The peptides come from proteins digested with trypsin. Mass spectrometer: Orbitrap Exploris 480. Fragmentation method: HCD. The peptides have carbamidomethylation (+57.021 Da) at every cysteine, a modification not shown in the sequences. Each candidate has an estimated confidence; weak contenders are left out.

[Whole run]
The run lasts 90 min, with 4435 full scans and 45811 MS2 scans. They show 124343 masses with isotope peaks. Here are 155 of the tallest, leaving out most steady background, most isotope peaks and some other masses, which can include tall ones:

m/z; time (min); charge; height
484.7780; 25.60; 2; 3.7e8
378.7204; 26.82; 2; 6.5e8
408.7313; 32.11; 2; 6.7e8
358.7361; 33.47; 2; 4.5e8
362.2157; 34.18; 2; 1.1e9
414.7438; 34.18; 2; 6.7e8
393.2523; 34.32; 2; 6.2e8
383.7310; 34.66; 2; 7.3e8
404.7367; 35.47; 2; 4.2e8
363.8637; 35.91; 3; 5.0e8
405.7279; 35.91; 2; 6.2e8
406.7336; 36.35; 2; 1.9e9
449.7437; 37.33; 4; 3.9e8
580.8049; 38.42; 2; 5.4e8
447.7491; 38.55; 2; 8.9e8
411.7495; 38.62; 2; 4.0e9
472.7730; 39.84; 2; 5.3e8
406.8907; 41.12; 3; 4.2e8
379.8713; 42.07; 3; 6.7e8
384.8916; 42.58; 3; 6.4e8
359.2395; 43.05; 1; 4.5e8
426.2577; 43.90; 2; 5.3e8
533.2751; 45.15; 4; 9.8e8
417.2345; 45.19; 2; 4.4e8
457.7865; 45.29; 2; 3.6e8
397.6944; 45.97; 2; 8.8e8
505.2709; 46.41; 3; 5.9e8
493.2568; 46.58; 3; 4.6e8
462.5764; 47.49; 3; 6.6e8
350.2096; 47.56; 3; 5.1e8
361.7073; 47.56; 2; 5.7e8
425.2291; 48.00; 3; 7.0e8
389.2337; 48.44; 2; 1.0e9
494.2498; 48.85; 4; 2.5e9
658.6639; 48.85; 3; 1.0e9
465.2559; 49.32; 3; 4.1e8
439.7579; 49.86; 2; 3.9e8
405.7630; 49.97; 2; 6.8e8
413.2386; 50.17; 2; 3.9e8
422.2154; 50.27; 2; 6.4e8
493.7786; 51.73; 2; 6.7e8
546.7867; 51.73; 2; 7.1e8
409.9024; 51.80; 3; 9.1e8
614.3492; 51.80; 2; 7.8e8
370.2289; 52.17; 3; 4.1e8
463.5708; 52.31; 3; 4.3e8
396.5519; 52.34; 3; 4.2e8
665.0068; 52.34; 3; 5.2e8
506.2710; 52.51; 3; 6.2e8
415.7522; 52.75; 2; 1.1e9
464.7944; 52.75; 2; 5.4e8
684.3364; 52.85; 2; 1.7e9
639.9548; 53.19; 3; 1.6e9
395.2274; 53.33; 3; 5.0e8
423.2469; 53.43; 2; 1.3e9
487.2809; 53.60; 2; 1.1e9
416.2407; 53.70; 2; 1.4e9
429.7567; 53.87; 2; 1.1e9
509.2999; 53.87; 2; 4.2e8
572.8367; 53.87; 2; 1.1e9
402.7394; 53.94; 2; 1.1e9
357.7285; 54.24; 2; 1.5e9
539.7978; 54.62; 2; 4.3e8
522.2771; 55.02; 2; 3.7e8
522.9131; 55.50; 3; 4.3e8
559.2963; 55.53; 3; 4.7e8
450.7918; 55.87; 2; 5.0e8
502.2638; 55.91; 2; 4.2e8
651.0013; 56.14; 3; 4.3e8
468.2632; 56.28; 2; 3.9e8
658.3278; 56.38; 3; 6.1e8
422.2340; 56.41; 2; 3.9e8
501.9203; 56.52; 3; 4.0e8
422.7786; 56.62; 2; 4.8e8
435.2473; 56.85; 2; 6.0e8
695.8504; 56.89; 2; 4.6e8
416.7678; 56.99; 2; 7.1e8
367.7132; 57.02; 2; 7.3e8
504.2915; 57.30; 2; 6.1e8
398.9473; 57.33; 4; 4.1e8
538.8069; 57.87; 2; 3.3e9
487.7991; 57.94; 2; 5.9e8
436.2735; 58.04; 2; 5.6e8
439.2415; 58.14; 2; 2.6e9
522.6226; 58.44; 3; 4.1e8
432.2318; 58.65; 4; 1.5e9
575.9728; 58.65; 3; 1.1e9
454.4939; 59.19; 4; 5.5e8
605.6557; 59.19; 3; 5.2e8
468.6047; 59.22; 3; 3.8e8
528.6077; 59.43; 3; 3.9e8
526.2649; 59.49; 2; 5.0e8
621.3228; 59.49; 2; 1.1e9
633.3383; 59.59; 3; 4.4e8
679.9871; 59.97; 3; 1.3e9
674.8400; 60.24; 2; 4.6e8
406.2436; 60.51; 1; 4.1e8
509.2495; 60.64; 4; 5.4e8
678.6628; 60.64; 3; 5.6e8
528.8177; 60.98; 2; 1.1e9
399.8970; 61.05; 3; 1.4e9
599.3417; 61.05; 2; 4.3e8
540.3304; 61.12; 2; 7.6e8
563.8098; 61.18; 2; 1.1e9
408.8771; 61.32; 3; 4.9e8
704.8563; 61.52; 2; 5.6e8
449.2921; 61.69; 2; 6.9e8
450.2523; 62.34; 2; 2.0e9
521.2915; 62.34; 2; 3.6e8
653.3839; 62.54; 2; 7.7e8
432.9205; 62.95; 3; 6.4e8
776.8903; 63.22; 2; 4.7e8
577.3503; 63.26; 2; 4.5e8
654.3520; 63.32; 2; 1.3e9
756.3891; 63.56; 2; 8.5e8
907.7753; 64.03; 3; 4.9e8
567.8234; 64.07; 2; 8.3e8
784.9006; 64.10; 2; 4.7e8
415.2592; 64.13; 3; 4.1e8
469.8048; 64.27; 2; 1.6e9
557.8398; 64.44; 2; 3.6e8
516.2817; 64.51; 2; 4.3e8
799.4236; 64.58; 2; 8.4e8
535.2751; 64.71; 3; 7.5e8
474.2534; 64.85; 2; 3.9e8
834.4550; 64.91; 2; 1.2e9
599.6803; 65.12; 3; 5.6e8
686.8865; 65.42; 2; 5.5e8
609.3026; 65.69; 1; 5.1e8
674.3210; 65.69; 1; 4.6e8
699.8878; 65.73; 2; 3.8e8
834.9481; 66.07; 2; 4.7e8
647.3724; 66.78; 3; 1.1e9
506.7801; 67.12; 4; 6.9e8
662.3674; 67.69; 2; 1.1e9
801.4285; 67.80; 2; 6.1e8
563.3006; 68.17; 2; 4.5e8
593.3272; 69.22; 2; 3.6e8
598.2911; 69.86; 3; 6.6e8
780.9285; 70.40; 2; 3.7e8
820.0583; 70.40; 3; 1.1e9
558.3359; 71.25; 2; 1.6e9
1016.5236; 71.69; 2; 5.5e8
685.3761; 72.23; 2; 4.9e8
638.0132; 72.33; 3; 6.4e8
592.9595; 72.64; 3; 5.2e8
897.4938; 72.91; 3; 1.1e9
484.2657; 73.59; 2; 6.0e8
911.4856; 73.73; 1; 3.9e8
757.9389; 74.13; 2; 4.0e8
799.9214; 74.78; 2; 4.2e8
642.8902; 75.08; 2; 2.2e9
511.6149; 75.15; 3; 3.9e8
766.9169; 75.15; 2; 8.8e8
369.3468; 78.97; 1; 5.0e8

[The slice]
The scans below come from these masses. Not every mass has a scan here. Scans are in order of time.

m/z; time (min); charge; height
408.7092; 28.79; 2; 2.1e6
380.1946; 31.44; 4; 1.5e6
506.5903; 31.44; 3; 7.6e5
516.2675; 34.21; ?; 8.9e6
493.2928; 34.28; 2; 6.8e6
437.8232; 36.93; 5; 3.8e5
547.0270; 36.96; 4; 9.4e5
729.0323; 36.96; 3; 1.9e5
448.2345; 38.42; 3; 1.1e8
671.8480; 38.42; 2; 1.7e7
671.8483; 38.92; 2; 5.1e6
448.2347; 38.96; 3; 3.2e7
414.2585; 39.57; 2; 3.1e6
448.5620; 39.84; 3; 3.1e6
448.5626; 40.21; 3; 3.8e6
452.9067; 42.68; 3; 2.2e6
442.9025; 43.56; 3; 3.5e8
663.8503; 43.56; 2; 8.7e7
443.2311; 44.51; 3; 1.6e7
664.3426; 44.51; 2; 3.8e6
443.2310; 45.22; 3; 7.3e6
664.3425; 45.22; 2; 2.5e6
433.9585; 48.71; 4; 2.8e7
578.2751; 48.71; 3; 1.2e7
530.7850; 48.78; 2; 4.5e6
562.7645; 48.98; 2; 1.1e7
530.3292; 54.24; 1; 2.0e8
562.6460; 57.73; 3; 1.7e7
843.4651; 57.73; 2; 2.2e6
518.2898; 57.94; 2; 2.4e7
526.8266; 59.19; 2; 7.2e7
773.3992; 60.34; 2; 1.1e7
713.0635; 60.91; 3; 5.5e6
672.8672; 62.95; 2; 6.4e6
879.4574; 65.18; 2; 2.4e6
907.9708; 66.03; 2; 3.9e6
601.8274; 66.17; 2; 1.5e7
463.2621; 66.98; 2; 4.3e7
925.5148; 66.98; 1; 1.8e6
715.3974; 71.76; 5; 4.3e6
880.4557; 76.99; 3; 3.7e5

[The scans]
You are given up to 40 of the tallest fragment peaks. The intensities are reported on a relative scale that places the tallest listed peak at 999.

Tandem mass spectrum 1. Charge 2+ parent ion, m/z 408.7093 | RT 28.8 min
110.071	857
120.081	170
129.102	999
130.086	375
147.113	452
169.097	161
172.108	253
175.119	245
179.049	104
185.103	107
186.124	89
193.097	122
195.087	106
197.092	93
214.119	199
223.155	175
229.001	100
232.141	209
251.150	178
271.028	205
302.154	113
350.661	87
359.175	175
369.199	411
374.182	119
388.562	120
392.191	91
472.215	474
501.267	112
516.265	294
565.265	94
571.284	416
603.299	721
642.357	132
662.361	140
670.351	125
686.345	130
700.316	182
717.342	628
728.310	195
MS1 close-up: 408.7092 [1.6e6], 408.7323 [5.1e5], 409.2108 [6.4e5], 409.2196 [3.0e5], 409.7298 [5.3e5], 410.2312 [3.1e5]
Fragment annotation:
y1+: 175.119
y2+: 232.141
y3+: 369.199
y4+: 516.265
y5+: 603.299
y5++: 302.154
y6+: 717.342
y6++: 359.175
b2+: 214.119
y6-NH3+: 700.316
y6-NH3++: 350.661
b2-NH3+: 197.092
a2+: 186.124
int(HG): 195.087
immonium H: 110.071
immonium F: 120.081
Match: VNSFHGR
Estimated confidence: near certain
Could also be: none

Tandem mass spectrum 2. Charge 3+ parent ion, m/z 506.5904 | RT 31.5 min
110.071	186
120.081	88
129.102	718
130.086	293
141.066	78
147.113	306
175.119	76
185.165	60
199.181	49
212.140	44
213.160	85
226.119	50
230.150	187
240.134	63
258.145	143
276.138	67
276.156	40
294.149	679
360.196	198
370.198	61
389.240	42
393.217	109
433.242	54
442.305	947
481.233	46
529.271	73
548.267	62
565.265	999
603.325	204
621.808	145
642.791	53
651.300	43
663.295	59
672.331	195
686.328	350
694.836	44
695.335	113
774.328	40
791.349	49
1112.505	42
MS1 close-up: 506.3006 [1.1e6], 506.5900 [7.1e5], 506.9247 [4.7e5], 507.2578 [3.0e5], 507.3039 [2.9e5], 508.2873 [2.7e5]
Fragment annotation:
y1+: 147.113
y2+: 276.156
y3+: 389.240
y8++: 481.233
b10++: 565.265
b11++: 621.808
b12++: 686.328
y1-H2O+: 129.102
y1-NH3+: 130.086
y2-H2O+: 258.145
b10-NH3+: 1112.505
Match: ITRGEGREDDIEK
Estimated confidence: very likely
Could also be: none

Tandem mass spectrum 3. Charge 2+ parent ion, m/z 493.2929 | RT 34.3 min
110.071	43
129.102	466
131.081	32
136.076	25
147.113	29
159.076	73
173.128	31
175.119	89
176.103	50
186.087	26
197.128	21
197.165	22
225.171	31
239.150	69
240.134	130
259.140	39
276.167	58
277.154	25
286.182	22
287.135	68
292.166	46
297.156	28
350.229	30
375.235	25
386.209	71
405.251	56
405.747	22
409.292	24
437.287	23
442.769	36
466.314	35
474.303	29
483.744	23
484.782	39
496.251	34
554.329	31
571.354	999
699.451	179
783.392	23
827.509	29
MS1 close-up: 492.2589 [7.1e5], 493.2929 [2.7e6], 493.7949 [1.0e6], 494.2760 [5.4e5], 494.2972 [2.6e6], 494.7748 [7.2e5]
Fragment annotation:
y1+: 175.119
y2+: 276.167
y3+: 375.235
y4+: 474.303
y5+: 571.354
y5++: 286.182
y6+: 699.451
y6++: 350.229
y7+: 827.509
y8++: 442.769
b2+: 159.076
b3+: 287.135
y5-NH3+: 554.329
y7-H2O++: 405.251
y7-NH3++: 405.747
a2+: 131.081
a3+: 259.140
precursor-NH3++: 484.782
int(GQ): 186.087
int(PV): 197.128
Match: TGQKPVVTR
Estimated confidence: near certain
Could also be: none

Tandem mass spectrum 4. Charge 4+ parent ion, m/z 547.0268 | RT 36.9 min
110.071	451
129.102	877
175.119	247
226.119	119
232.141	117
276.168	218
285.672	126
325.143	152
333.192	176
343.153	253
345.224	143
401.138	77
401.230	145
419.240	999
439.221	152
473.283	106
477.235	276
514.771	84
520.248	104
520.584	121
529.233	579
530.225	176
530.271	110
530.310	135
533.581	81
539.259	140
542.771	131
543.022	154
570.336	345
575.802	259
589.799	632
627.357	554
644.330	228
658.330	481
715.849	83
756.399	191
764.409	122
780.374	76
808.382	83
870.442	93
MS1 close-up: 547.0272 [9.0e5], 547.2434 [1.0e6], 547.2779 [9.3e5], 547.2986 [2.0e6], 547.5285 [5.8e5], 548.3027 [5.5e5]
Fragment annotation:
y1+: 175.119
y2+: 232.141
y3+: 345.224
y4+: 473.283
y5+: 570.336
y5++: 285.672
y6+: 627.357
y7+: 756.399
y8+: 870.442
y14++: 764.409
b4+: 530.225
b10++: 589.799
b11++: 658.330
b11+++: 439.221
b12+++: 477.235
b13+++: 520.248
b14++: 808.382
b14+++: 539.259
precursor-NH3++++: 542.771
int(QP): 226.119
immonium H: 110.071
b13+++ isotope: 520.584
precursor-NH3++++ isotope: 543.022
Match: RDEEQPARPVHNEGPQIGR
Estimated confidence: near certain
Could also be: none

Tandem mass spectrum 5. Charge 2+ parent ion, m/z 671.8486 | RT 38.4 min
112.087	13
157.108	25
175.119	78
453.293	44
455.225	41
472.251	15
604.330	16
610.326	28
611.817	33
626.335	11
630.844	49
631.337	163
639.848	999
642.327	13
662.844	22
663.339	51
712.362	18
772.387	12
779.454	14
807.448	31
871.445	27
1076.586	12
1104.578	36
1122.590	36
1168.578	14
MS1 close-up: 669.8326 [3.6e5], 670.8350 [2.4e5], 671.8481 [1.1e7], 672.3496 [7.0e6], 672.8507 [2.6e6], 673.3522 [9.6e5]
Fragment annotation:
y1+: 175.119
y4+: 472.251
b8+: 871.445
b11+: 1168.578
y1-H2O+: 157.108
y4-NH3+: 455.225
y11-CH4SO+: 1122.590
b8-CH4SO+: 807.448
b11-CH4SO+: 1104.578
precursor-CH4SO++: 639.848
precursor-H2O++: 662.844
precursor-NH3++: 663.339
immonium R-NH3: 112.087
Match: RPGM(ox)INSVPAER
Estimated confidence: very likely
Could also be: none

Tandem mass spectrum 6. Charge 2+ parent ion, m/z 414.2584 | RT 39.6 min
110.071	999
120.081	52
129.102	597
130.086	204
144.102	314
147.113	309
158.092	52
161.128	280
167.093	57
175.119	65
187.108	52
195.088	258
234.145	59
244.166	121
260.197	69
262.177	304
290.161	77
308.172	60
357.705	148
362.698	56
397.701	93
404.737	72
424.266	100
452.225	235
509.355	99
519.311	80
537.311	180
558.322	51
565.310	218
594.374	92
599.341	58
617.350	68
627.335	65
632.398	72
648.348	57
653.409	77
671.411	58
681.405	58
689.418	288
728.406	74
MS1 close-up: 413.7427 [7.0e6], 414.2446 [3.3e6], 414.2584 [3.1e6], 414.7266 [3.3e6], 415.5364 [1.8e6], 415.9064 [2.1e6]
Fragment annotation:
y1+: 147.113
y2+: 234.145
y6+: 558.322
y7+: 671.411
b4+: 424.266
b6+: 594.374
b7+: 681.405
y1-H2O+: 129.102
y1-NH3+: 130.086
a7+: 653.409
Match: RIPGIGSK
Estimated confidence: near certain
Could also be: none

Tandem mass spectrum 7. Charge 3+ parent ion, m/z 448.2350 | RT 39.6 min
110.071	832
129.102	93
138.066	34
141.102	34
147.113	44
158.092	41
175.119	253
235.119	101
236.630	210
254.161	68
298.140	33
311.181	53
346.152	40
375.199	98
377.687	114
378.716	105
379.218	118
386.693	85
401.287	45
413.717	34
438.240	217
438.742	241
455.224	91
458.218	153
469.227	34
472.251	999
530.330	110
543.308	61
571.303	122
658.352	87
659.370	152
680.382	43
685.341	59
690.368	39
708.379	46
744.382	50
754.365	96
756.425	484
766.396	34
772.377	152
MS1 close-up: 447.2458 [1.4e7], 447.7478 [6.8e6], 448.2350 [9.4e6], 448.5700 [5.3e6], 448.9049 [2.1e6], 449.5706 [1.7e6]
Fragment annotation:
y1+: 175.119
y3+: 375.199
y4+: 472.251
y4++: 236.630
y6+: 658.352
b2+: 254.161
b3+: 311.181
b4+: 458.218
b5+: 571.303
b6+: 685.341
b7+: 772.377
b7++: 386.693
y1-NH3+: 158.092
y4-NH3+: 455.224
b7-CH4SO+: 708.379
b7-H2O+: 754.365
b7-H2O++: 377.687
a5+: 543.308
a7+: 744.382
int(PAE): 298.140
Match: RPGM(ox)INSVPAER
Estimated confidence: near certain
Could also be: none
Another precursor seems to contribute: HPEELLR, charge 2, m/z 447.25; its peaks: b2+ 235.119, y3+ 401.287, y4+ 530.330, y5+ 659.370, y6+ 756.425

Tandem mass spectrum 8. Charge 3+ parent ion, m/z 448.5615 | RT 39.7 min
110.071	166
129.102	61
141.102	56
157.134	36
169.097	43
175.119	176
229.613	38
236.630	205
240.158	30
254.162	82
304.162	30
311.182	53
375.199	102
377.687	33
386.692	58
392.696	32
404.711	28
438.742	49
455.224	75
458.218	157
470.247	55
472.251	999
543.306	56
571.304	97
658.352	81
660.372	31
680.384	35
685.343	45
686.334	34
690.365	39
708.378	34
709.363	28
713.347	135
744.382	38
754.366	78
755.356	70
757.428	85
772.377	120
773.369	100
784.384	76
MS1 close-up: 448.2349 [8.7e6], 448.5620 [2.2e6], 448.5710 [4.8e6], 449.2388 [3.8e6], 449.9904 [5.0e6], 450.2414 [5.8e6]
Fragment annotation:
y1+: 175.119
y2+: 304.162
y3+: 375.199
y4+: 472.251
y4++: 236.630
y6+: 658.352
b2+: 254.162
b3+: 311.182
b4+: 458.218
b4++: 229.613
b5+: 571.304
b6+: 685.343
b7+: 772.377
b7++: 386.692
y4-NH3+: 455.224
b7-CH4SO+: 708.378
b7-H2O+: 754.366
b7-NH3+: 755.356
b7-H2O++: 377.687
a5+: 543.306
a7+: 744.382
int(PA-CO): 141.102
int(PA): 169.097
Match: RPGM(ox)INSVPAER via the M+1 peak
Estimated confidence: toss-up
Could also be: none

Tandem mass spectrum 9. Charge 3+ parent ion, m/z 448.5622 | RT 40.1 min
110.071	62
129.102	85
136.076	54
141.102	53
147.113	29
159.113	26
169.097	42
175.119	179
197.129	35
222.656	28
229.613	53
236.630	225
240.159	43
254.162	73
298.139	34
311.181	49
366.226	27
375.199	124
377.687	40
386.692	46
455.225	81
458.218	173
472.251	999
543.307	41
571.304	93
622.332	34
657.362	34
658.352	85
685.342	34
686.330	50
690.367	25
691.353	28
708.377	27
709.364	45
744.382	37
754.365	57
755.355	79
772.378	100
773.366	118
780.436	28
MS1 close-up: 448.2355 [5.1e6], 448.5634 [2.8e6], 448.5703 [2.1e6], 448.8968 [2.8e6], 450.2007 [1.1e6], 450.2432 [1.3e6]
Compared with scan 7, this peptide measures about 0.98 Da heavier. Recurring here: scan 7's b3+, b4+, b5+, y1+, y3+, y4+, y4++ and y6+. Shifted by that mass: scan 7's b6+ to 686.330, b7+ to 773.366.
Fragment annotation:
y1+: 175.119
y3+: 375.199
y4+: 472.251
y4++: 236.630
y6+: 658.352
b2+: 254.162
b3+: 311.181
b4+: 458.218
b4++: 229.613
b5+: 571.304
b6+: 686.330
b7+: 773.366
y4-NH3+: 455.225
b6-CH4SO+: 622.332
b7-CH4SO+: 709.364
b7-H2O+: 755.355
a5+: 543.307
int(PA-CO): 141.102
int(PA): 169.097
int(VP): 197.129
int(PAE): 298.139
Match: RPGM(ox)IN(deam)SVPAER
Estimated confidence: likely
Could also be: RPGM(ox)INSVPAER via the M+1 peak - long shot
Either deamidation, or the instrument picked a heavier isotope.

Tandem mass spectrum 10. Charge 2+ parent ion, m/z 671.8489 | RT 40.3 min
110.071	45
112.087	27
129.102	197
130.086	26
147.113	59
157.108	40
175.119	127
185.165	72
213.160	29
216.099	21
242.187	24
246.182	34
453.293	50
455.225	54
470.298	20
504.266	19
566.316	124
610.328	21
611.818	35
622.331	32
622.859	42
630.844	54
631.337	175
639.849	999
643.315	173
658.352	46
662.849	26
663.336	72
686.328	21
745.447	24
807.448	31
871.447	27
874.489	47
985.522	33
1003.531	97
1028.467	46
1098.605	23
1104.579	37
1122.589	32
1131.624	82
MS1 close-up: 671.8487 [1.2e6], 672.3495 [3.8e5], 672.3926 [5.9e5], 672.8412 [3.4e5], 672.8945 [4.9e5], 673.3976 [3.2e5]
Fragment annotation:
y1+: 175.119
y6+: 658.352
b8+: 871.447
y1-H2O+: 157.108
y4-NH3+: 455.225
y11-CH4SO+: 1122.589
b8-CH4SO+: 807.448
b11-CH4SO+: 1104.579
precursor-CH4SO++: 639.849
precursor-H2O++: 662.849
precursor-NH3++: 663.336
immonium R-NH3: 112.087
Match: RPGM(ox)INSVPAER
Estimated confidence: very likely
Could also be: none

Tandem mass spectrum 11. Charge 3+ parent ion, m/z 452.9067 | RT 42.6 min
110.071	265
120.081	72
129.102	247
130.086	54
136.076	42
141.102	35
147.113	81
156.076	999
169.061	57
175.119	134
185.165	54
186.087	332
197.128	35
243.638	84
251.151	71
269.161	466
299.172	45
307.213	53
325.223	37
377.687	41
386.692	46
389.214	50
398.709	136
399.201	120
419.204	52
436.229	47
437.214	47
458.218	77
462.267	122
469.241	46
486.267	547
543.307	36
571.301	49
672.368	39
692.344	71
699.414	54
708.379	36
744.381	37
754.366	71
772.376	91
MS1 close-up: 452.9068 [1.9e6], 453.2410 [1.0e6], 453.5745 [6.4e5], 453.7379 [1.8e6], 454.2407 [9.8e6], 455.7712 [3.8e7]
Relative to scan 7, this peptide measures about 14.02 Da heavier. Recurring here: scan 7's b4+, b5+, b7+, b7++ and y1+. Shifted by that mass, divided by the ion's charge: scan 7's y3+ to 389.214, y4+ to 486.267, y4++ to 243.638, y6+ to 672.368.
Fragment annotation:
y1+: 175.119
y3+: 389.214
y4+: 486.267
y4++: 243.638
y6+: 672.368
b4+: 458.218
b5+: 571.301
b7+: 772.376
b7++: 386.692
b8++: 436.229
y4-NH3+: 469.241
b7-CH4SO+: 708.379
b7-H2O+: 754.366
b7-H2O++: 377.687
a5+: 543.307
a7+: 744.381
Match: RPGM(ox)INSVPAE(me)R
Estimated confidence: likely
Could also be: RP(ox)GMINSVPAE(me)R - long shot
Too few site-determining ions to place the modification firmly.

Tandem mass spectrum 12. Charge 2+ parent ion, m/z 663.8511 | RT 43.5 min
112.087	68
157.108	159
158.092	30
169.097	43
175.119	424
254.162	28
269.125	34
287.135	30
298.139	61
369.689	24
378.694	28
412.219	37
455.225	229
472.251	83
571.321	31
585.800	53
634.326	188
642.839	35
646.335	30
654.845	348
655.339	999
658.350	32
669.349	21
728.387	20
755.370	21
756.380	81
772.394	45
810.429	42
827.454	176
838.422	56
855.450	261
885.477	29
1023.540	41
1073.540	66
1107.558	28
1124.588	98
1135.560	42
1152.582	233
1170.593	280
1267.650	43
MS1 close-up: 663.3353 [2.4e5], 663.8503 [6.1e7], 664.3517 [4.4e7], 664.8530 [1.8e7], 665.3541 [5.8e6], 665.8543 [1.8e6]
Compared with scan 5, this peptide measures about 16.00 Da lighter. Shared peaks include that scan's y1+ and y4+. Shifted by that mass: scan 5's b8+ to 855.450, b11+ to 1152.582.
Fragment annotation:
y1+: 175.119
y4+: 472.251
y5+: 571.321
y6+: 658.350
y7+: 772.394
y8+: 885.477
y10+: 1073.540
y11+: 1170.593
y11++: 585.800
b2+: 254.162
b6+: 669.349
b7+: 756.380
b7++: 378.694
b8+: 855.450
b10+: 1023.540
b11+: 1152.582
y1-H2O+: 157.108
y1-NH3+: 158.092
y2-NH3+: 287.135
y4-NH3+: 455.225
y7-NH3+: 755.370
b7-H2O++: 369.689
b8-NH3+: 838.422
b11-NH3+: 1135.560
a7+: 728.387
a8+: 827.454
a11+: 1124.588
precursor-H2O++: 654.845
precursor-NH3++: 655.339
int(PA): 169.097
int(PAE): 298.139
immonium R-NH3: 112.087
Match: RPGMINSVPAER
Estimated confidence: near certain
Could also be: none

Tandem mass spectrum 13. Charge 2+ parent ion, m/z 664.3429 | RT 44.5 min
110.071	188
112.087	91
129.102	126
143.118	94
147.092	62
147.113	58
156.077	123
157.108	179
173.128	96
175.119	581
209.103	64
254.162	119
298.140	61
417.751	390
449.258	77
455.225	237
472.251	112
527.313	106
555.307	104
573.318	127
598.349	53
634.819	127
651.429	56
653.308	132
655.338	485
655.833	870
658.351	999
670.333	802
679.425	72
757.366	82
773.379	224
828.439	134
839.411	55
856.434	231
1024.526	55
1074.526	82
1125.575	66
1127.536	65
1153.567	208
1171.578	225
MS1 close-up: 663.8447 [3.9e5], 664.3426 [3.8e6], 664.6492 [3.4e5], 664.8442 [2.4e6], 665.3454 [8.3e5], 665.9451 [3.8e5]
Against scan 12, the neutral mass is about 0.98 Da heavier. Shared peaks include scan 12's b2+, y1+, y4+ and y6+. Shifted by that mass: that scan's b6+ to 670.333, b7+ to 757.366, b8+ to 856.434, b10+ to 1024.526, b11+ to 1153.567.
Fragment annotation:
y1+: 175.119
y4+: 472.251
y6+: 658.351
y7+: 773.379
y10+: 1074.526
y11+: 1171.578
b2+: 254.162
b5+: 555.307
b6+: 670.333
b7+: 757.366
b8+: 856.434
b10+: 1024.526
b11+: 1153.567
y1-H2O+: 157.108
y4-NH3+: 455.225
b6-NH3+: 653.308
b8-NH3+: 839.411
a5+: 527.313
a8+: 828.439
a11+: 1125.575
precursor-H2O++: 655.338
precursor-NH3++: 655.833
int(PAE): 298.140
immonium R-NH3: 112.087
Match: RPGMIN(deam)SVPAER
Estimated confidence: near certain
Could also be: none

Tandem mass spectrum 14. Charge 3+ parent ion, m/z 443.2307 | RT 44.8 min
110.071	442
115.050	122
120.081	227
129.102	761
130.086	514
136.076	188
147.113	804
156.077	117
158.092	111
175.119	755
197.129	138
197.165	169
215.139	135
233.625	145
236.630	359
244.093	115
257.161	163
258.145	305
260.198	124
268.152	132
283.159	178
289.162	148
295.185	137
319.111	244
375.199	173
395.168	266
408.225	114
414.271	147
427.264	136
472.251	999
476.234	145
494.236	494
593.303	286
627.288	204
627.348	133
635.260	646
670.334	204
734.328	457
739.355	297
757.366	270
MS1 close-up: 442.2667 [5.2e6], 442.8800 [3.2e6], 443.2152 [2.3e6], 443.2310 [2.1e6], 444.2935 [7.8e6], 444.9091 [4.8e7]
Same neutral mass as scan 13, at another charge and at about the same time. Recurring here: that scan's b6+, b7+, y1+ and y4+.
Fragment annotation:
y1+: 175.119
y3+: 375.199
y4+: 472.251
y4++: 236.630
b6+: 670.334
b7+: 757.366
y1-NH3+: 158.092
b7-H2O+: 739.355
Match: RPGMIN(deam)SVPAER
Estimated confidence: likely
Could also be: none

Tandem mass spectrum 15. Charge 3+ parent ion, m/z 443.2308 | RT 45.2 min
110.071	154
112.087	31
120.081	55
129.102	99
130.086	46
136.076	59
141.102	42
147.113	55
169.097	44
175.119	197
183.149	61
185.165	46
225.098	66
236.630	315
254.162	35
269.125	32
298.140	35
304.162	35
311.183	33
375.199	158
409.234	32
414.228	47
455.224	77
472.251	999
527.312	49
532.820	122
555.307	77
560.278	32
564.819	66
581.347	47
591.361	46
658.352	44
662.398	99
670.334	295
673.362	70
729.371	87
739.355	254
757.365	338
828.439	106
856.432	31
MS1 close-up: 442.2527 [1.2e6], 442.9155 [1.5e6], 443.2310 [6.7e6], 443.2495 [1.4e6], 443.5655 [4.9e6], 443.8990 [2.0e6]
Same neutral mass as scan 13, in a different charge state. The peaks in common include scan 13's b2+, b5+, b6+, b7+, b8+, y1+, y4+ and y6+.
Fragment annotation:
y1+: 175.119
y2+: 304.162
y3+: 375.199
y4+: 472.251
y4++: 236.630
y6+: 658.352
b2+: 254.162
b3+: 311.183
b5+: 555.307
b6+: 670.334
b7+: 757.365
b8+: 856.432
y4-NH3+: 455.224
b7-H2O+: 739.355
a5+: 527.312
a7+: 729.371
a8+: 828.439
int(PA-CO): 141.102
int(PA): 169.097
int(PAE): 298.140
immonium R-NH3: 112.087
Match: RPGMIN(deam)SVPAER
Estimated confidence: near certain
Could also be: none

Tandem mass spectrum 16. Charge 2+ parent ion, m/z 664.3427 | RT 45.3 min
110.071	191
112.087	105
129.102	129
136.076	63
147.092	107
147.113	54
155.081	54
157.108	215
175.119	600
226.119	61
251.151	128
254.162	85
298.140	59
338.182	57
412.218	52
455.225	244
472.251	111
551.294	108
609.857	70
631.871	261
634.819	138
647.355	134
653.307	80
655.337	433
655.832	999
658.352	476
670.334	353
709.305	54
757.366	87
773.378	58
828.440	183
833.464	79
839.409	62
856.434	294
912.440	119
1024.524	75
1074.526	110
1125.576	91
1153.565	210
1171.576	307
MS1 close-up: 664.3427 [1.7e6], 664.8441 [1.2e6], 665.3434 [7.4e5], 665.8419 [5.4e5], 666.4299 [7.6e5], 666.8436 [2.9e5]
The same neutral mass as scan 15, in a different charge state and at about the same time. Shared peaks include scan 15's b2+, b6+, b7+, b8+, y1+, y4+ and y6+.
Fragment annotation:
y1+: 175.119
y4+: 472.251
y6+: 658.352
y7+: 773.378
y10+: 1074.526
y11+: 1171.576
b2+: 254.162
b6+: 670.334
b7+: 757.366
b8+: 856.434
b10+: 1024.524
b11+: 1153.565
y1-H2O+: 157.108
y4-NH3+: 455.225
b6-NH3+: 653.307
b8-NH3+: 839.409
a8+: 828.440
a11+: 1125.576
precursor-H2O++: 655.337
precursor-NH3++: 655.832
int(PG): 155.081
int(PAE): 298.140
immonium R-NH3: 112.087
Match: RPGMIN(deam)SVPAER
Estimated confidence: near certain
Could also be: none

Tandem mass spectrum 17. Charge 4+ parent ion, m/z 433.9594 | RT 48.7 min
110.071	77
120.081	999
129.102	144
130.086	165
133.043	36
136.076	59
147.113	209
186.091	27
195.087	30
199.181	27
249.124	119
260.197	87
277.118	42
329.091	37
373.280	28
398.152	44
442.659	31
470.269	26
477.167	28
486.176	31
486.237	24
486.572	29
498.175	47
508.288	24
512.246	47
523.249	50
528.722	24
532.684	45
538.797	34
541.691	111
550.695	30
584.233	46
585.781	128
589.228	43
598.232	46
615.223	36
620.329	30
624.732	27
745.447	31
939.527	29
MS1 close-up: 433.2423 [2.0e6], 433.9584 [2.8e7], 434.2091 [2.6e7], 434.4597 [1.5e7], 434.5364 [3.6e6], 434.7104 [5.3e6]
Fragment annotation:
y1+: 147.113
y2+: 260.197
y3+: 373.280
y7+: 745.447
y9+: 939.527
y9++: 470.269
y10++: 538.797
y11++: 620.329
y13+++: 486.237
b2+: 277.118
y1-H2O+: 129.102
y1-NH3+: 130.086
b11-H2O++: 615.223
a2+: 249.124
int(HG): 195.087
immonium H: 110.071
immonium F: 120.081
immonium C(cam): 133.043
immonium Y: 136.076
y13+++ isotope: 486.572
Match: FEGCYHGHGDSLLIK
Estimated confidence: near certain
Could also be: none

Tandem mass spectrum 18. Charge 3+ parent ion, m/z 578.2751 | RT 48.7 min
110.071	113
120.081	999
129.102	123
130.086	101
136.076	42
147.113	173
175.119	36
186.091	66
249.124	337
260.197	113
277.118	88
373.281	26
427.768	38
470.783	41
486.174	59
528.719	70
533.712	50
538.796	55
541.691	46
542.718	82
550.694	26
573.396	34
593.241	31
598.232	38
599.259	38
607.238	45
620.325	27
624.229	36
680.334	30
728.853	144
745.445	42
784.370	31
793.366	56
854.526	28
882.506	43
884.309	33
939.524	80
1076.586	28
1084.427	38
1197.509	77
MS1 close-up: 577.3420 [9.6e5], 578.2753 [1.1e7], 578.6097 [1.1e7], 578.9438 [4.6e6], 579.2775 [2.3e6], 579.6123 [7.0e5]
The same neutral mass as scan 17, at another charge and at about the same time. The peaks in common include scan 17's b2+, y1+, y2+, y3+, y7+, y9+, y10++ and y11++.
Fragment annotation:
y1+: 147.113
y2+: 260.197
y3+: 373.281
y5+: 573.396
y7+: 745.445
y8+: 882.506
y9+: 939.524
y10+: 1076.586
y10++: 538.796
y11++: 620.325
y13++: 728.853
b2+: 277.118
b11++: 624.229
y1-H2O+: 129.102
y1-NH3+: 130.086
y14-H2O++: 784.370
a2+: 249.124
immonium H: 110.071
immonium F: 120.081
immonium Y: 136.076
Match: FEGCYHGHGDSLLIK
Estimated confidence: near certain
Could also be: none

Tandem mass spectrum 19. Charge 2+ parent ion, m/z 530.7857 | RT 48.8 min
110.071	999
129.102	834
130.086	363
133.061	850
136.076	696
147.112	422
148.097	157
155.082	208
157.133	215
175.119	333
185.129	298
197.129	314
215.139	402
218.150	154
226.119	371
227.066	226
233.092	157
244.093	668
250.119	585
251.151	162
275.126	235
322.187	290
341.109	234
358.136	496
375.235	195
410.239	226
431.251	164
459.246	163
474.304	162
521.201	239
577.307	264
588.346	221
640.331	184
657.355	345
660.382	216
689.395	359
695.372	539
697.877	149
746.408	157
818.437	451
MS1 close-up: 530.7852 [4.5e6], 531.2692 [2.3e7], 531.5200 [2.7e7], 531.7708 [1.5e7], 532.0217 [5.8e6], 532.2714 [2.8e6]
Fragment annotation:
y1+: 175.119
y3+: 375.235
y4+: 474.304
y5+: 588.346
y6+: 689.395
y7+: 818.437
a2+: 215.139
Match: EIETNVSLR
Estimated confidence: near certain
Could also be: none

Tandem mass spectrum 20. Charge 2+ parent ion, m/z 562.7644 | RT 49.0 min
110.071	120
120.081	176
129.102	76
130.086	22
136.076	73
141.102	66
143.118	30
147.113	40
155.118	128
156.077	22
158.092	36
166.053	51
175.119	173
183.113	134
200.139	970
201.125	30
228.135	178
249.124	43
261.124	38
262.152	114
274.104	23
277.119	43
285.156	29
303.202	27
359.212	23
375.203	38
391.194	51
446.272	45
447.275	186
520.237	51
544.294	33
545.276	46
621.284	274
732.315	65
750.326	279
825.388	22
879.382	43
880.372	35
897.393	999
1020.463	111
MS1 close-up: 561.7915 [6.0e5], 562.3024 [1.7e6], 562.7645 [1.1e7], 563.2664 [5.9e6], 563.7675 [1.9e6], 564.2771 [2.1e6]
Fragment annotation:
y1+: 175.119
y2+: 262.152
y3+: 391.194
y4+: 520.237
y5+: 621.284
y6+: 750.326
y7+: 897.393
b2+: 228.135
b3+: 375.203
y1-NH3+: 158.092
y6-H2O+: 732.315
y7-H2O+: 879.382
y7-NH3+: 880.372
a2+: 200.139
int(FE-CO): 249.124
int(FE): 277.119
immonium F: 120.081
Match: NIFETEESR
Estimated confidence: near certain
Could also be: none

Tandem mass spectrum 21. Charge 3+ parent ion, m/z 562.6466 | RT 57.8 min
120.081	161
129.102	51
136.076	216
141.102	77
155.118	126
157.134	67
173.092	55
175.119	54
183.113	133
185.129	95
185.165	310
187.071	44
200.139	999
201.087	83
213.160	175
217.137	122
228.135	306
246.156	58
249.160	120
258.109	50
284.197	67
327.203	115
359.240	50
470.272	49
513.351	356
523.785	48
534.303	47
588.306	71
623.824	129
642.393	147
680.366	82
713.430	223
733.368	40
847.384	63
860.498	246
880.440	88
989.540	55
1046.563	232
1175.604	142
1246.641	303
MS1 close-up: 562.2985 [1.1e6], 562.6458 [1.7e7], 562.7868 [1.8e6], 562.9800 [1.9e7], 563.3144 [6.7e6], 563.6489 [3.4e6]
Fragment annotation:
y4+: 513.351
y5+: 642.393
y6+: 713.430
y7+: 860.498
y8+: 989.540
y9+: 1046.563
y9++: 523.785
y10+: 1175.604
y10++: 588.306
y11+: 1246.641
y11++: 623.824
y12++: 680.366
b2+: 228.135
b3+: 327.203
y1-H2O+: 129.102
a2+: 200.139
int(IA-CO): 157.134
int(AE-CO): 173.092
int(IA): 185.129
int(IV-CO): 185.165
int(EG): 187.071
int(AE): 201.087
int(IV): 213.160
int(AEG): 258.109
int(VIA): 284.197
immonium F: 120.081
Match: NIVIAEGEFAEPIRK
Estimated confidence: near certain
Could also be: none

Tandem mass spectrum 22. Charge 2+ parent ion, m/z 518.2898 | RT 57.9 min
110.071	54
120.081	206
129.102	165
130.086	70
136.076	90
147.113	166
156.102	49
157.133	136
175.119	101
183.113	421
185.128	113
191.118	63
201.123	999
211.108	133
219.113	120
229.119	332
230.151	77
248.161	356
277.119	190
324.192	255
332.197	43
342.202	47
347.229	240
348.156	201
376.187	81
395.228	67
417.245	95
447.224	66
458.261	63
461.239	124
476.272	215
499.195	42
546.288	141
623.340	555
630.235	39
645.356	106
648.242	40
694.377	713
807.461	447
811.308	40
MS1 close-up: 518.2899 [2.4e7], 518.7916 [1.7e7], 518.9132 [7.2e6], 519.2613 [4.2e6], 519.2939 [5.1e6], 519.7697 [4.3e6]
Fragment annotation:
y1+: 147.113
y2+: 248.161
y3+: 347.229
y4+: 476.272
y5+: 623.340
y6+: 694.377
y7+: 807.461
b2+: 229.119
b3+: 342.202
y1-H2O+: 129.102
y1-NH3+: 130.086
y2-H2O+: 230.151
y4-H2O+: 458.261
b2-H2O+: 211.108
b3-H2O+: 324.192
b4-H2O+: 395.228
a2+: 201.123
int(LA-CO): 157.133
int(LA): 185.128
int(AF-CO): 191.118
int(AF): 219.113
int(FE): 277.119
int(LAF): 332.197
int(AFE): 348.156
int(FEV): 376.187
int(AFEV): 447.224
int(LAFE): 461.239
immonium F: 120.081
Match: EVLAFEVTK
Estimated confidence: near certain
Could also be: none

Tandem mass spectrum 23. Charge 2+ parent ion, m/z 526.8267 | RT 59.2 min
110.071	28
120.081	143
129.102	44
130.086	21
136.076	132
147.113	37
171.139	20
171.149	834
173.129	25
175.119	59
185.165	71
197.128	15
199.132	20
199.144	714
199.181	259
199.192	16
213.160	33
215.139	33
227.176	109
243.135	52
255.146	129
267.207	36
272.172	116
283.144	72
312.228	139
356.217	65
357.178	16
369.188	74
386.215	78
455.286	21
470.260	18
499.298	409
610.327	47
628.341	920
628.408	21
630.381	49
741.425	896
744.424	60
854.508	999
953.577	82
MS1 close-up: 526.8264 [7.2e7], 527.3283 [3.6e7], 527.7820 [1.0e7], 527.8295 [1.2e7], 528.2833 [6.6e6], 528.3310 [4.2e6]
Fragment annotation:
y1+: 175.119
y2+: 272.172
y3+: 386.215
y4+: 499.298
y5+: 628.341
y6+: 741.425
y7+: 854.508
y8+: 953.577
b2+: 199.144
b3+: 312.228
y2-NH3+: 255.146
y3-NH3+: 369.188
y5-H2O+: 610.327
a2+: 171.149
int(VI-CO): 185.165
int(II-CO): 199.181
int(VI): 213.160
int(IE-CO): 215.139
int(II): 227.176
int(IE): 243.135
int(IIE): 356.217
int(EIN): 357.178
int(VIIE): 455.286
int(IEIN): 470.260
Match: VVIIEINPR
Estimated confidence: near certain
Could also be: none

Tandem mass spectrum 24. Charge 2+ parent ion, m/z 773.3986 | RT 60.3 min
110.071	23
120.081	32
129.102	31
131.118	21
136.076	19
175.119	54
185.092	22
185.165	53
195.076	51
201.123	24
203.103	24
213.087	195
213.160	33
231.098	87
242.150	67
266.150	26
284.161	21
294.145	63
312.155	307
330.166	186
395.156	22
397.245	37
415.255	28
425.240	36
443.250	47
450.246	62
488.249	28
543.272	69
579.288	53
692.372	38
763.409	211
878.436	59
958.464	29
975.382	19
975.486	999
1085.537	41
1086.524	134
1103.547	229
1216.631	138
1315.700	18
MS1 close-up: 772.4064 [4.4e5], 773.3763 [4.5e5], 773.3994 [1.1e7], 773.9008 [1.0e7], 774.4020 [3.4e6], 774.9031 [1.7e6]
Fragment annotation:
y1+: 175.119
y3+: 450.246
y4+: 579.288
y5+: 692.372
y6+: 763.409
y7+: 878.436
y8+: 975.486
y8++: 488.249
y9+: 1103.547
y10+: 1216.631
y11+: 1315.700
b2+: 231.098
b3+: 330.166
b4+: 443.250
y8-NH3+: 958.464
y9-H2O+: 1085.537
y9-NH3+: 1086.524
y9-H2O++: 543.272
b2-H2O+: 213.087
b3-H2O+: 312.155
b4-H2O+: 425.240
a2+: 203.103
a4+: 415.255
int(VI-CO): 185.165
int(TV): 201.123
int(VI): 213.160
int(IQ): 242.150
immonium F: 120.081
Match: ETVIQPDALEFQR
Estimated confidence: near certain
Could also be: none

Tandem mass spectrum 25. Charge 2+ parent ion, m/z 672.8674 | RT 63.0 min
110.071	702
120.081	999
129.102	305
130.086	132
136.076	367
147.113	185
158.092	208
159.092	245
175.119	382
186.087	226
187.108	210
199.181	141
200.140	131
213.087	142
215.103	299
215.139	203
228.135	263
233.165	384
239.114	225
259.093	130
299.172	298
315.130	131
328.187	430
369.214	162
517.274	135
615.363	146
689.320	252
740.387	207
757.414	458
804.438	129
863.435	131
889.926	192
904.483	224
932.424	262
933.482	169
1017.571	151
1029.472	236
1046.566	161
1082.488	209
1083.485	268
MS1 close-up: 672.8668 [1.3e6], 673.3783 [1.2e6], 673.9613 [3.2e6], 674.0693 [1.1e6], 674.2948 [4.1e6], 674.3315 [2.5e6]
Fragment annotation:
y2+: 215.139
y4+: 369.214
y8+: 804.438
y9+: 933.482
y10+: 1046.566
b2+: 186.087
b3+: 299.172
a2+: 158.092
immonium H: 110.071
Match: NALLEAINHPGPV
Estimated confidence: near certain
Could also be: none

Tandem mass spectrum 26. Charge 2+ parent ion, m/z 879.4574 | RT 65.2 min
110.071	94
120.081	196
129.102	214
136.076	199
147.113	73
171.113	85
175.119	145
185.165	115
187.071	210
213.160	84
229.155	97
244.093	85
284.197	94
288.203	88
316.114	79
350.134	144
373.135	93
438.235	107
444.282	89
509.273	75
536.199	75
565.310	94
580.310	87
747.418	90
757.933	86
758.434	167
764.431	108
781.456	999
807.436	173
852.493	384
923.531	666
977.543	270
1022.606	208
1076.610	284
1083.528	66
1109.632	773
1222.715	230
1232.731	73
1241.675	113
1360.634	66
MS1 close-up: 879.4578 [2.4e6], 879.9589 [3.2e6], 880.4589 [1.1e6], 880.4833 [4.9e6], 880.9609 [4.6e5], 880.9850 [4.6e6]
Fragment annotation: nothing assigned
Match: no confident match

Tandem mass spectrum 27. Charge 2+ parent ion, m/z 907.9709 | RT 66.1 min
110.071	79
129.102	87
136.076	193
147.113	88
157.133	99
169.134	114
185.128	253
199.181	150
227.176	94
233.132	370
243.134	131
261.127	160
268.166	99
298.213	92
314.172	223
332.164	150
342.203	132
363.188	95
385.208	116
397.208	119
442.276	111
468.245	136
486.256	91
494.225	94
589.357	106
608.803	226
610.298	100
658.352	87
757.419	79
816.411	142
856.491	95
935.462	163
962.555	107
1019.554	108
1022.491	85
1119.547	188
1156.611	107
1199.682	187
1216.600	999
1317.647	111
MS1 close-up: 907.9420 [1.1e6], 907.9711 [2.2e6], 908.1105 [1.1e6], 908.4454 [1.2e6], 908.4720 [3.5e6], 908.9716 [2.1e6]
Fragment annotation:
y1+: 147.113
y4+: 610.298
y7+: 935.462
y8+: 1022.491
y9+: 1119.547
y10+: 1216.600
y10++: 608.803
y11+: 1317.647
b2+: 185.128
b3+: 298.213
y1-H2O+: 129.102
a2+: 157.133
int(LE): 243.134
int(ALE): 314.172
int(ALEA): 385.208
int(PPSPD): 494.225
immonium Y: 136.076
Match: LALEATPPSPDIYNWK
Estimated confidence: near certain
Could also be: none
Another precursor seems to contribute: M(ox)IAEYDNPYILITDK, charge 2, m/z 907.95; its peaks: b2+ 261.127, b3+ 332.164, y3+ 363.188, y5+ 589.357, y8+ 962.555

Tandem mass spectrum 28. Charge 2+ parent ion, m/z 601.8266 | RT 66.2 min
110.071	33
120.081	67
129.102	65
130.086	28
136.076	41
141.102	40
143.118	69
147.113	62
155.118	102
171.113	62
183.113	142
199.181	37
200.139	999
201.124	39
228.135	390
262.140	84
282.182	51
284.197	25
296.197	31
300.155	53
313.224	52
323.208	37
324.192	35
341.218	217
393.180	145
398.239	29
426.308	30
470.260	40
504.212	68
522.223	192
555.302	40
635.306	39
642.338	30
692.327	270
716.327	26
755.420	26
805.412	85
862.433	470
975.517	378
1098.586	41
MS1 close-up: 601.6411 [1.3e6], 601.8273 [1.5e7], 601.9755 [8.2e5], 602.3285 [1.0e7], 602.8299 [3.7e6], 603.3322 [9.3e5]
Fragment annotation:
y1+: 147.113
y2+: 262.140
y3+: 393.180
y4+: 522.223
y5+: 635.306
y6+: 692.327
y7+: 805.412
y8+: 862.433
y9+: 975.517
b2+: 228.135
b3+: 341.218
b4+: 398.239
y1-H2O+: 129.102
y1-NH3+: 130.086
y4-H2O+: 504.212
b3-H2O+: 323.208
b3-NH3+: 324.192
a2+: 200.139
a3+: 313.224
int(LG-CO): 143.118
int(LG): 171.113
int(LLG): 284.197
int(GIE): 300.155
Match: NLLGLGIEMDK
Estimated confidence: near certain
Could also be: none

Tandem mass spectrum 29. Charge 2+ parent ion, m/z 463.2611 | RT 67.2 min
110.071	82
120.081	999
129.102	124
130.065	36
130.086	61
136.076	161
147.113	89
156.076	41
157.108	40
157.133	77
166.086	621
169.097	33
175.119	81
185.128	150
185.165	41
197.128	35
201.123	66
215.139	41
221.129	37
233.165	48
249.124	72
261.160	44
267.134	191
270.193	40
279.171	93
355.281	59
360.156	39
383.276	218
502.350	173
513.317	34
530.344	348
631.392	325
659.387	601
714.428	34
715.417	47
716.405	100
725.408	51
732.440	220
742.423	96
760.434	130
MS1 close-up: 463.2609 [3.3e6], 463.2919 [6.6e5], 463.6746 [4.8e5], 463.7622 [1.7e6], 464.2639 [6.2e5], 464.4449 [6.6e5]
Fragment annotation:
y1+: 166.086
y2+: 267.134
b2+: 270.193
b3+: 383.276
b4+: 530.344
b5+: 659.387
b6+: 760.434
y2-H2O+: 249.124
b4-NH3+: 513.317
b6-H2O+: 742.423
a3+: 355.281
a4+: 502.350
a5+: 631.392
a6+: 732.440
int(LF-CO): 233.165
int(LF): 261.160
immonium F: 120.081
Match: RLLFETF
Estimated confidence: near certain
Could also be: none

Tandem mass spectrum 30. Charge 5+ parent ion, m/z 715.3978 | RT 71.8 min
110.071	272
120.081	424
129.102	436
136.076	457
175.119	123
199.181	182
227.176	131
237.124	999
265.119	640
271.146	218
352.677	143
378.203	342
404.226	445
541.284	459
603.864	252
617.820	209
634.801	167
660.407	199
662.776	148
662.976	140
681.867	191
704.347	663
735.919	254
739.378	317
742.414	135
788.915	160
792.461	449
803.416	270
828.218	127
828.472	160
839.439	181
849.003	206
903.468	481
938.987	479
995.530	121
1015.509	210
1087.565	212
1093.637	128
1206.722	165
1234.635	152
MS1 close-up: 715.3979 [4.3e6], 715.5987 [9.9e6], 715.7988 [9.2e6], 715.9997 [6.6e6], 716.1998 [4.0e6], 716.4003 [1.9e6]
Fragment annotation:
y1+: 175.119
y4+: 404.226
y5+: 541.284
y5++: 271.146
y6+: 704.347
y6++: 352.677
y7+: 803.416
y10+: 1087.565
y11+: 1234.635
y11++: 617.820
y12++: 681.867
y13++: 739.378
y14++: 788.915
y15++: 839.439
y17++: 903.468
y18++: 938.987
y19++: 995.530
b2+: 265.119
b3+: 378.203
b13++: 735.919
b14++: 792.461
b15++: 849.003
a2+: 237.124
int(LL-CO): 199.181
int(LL): 227.176
immonium H: 110.071
immonium F: 120.081
immonium Y: 136.076
Match: TYLLEKPLRADVALIAGATVDKFGNIVYHGATR
Estimated confidence: near certain
Could also be: none

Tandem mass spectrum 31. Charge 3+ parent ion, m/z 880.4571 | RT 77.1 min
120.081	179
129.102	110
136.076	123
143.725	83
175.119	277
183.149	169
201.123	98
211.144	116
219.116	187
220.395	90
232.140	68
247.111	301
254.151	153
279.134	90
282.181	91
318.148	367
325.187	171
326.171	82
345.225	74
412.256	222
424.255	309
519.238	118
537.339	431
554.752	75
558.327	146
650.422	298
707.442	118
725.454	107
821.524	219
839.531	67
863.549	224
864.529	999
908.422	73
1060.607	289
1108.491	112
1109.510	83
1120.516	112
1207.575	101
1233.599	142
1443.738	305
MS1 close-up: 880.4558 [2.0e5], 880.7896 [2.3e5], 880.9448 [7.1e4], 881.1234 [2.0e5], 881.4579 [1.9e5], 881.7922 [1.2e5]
Fragment annotation:
y9+: 1060.607
b8+: 908.422
b9++: 519.238
b10+: 1108.491
b10++: 554.752
b11+: 1207.575
y1-H2O+: 129.102
immonium F: 120.081
Match: SHNLNQDVEAVLCVPFTIIQDVK
Estimated confidence: toss-up
Could also be: none

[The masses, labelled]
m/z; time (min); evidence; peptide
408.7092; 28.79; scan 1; VNSFHGR
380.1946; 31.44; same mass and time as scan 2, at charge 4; ITRGEGREDDIEK
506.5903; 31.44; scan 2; ITRGEGREDDIEK
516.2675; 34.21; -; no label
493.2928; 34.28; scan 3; TGQKPVVTR
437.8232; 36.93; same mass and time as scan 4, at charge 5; RDEEQPARPVHNEGPQIGR
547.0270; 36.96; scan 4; RDEEQPARPVHNEGPQIGR
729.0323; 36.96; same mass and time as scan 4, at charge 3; RDEEQPARPVHNEGPQIGR
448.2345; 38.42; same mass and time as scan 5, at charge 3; RPGM(ox)INSVPAER
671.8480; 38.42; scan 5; RPGM(ox)INSVPAER
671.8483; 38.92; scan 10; RPGM(ox)INSVPAER
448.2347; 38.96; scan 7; RPGM(ox)INSVPAER
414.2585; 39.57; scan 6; RIPGIGSK
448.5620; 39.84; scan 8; RPGM(ox)INSVPAER via the M+1 peak (uncertain)
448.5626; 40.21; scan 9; RPGM(ox)IN(deam)SVPAER (uncertain)
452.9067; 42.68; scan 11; RPGM(ox)INSVPAE(me)R (site uncertain)
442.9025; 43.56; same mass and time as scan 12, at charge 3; RPGMINSVPAER
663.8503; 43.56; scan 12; RPGMINSVPAER
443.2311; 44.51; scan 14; RPGMIN(deam)SVPAER (uncertain)
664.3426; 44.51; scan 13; RPGMIN(deam)SVPAER
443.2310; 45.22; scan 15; RPGMIN(deam)SVPAER
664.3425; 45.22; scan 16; RPGMIN(deam)SVPAER
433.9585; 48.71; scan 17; FEGCYHGHGDSLLIK
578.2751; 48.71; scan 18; FEGCYHGHGDSLLIK
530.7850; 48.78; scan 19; EIETNVSLR
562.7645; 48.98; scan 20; NIFETEESR
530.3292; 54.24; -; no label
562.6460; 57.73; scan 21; NIVIAEGEFAEPIRK
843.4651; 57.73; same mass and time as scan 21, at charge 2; NIVIAEGEFAEPIRK
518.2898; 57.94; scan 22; EVLAFEVTK
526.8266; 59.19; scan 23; VVIIEINPR
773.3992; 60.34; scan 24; ETVIQPDALEFQR
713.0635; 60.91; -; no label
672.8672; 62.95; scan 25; NALLEAINHPGPV
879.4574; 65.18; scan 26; no label
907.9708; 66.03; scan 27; LALEATPPSPDIYNWK
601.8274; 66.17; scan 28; NLLGLGIEMDK
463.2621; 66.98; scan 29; RLLFETF
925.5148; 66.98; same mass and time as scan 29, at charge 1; RLLFETF
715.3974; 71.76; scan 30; TYLLEKPLRADVALIAGATVDKFGNIVYHGATR
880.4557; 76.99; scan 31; SHNLNQDVEAVLCVPFTIIQDVK (uncertain)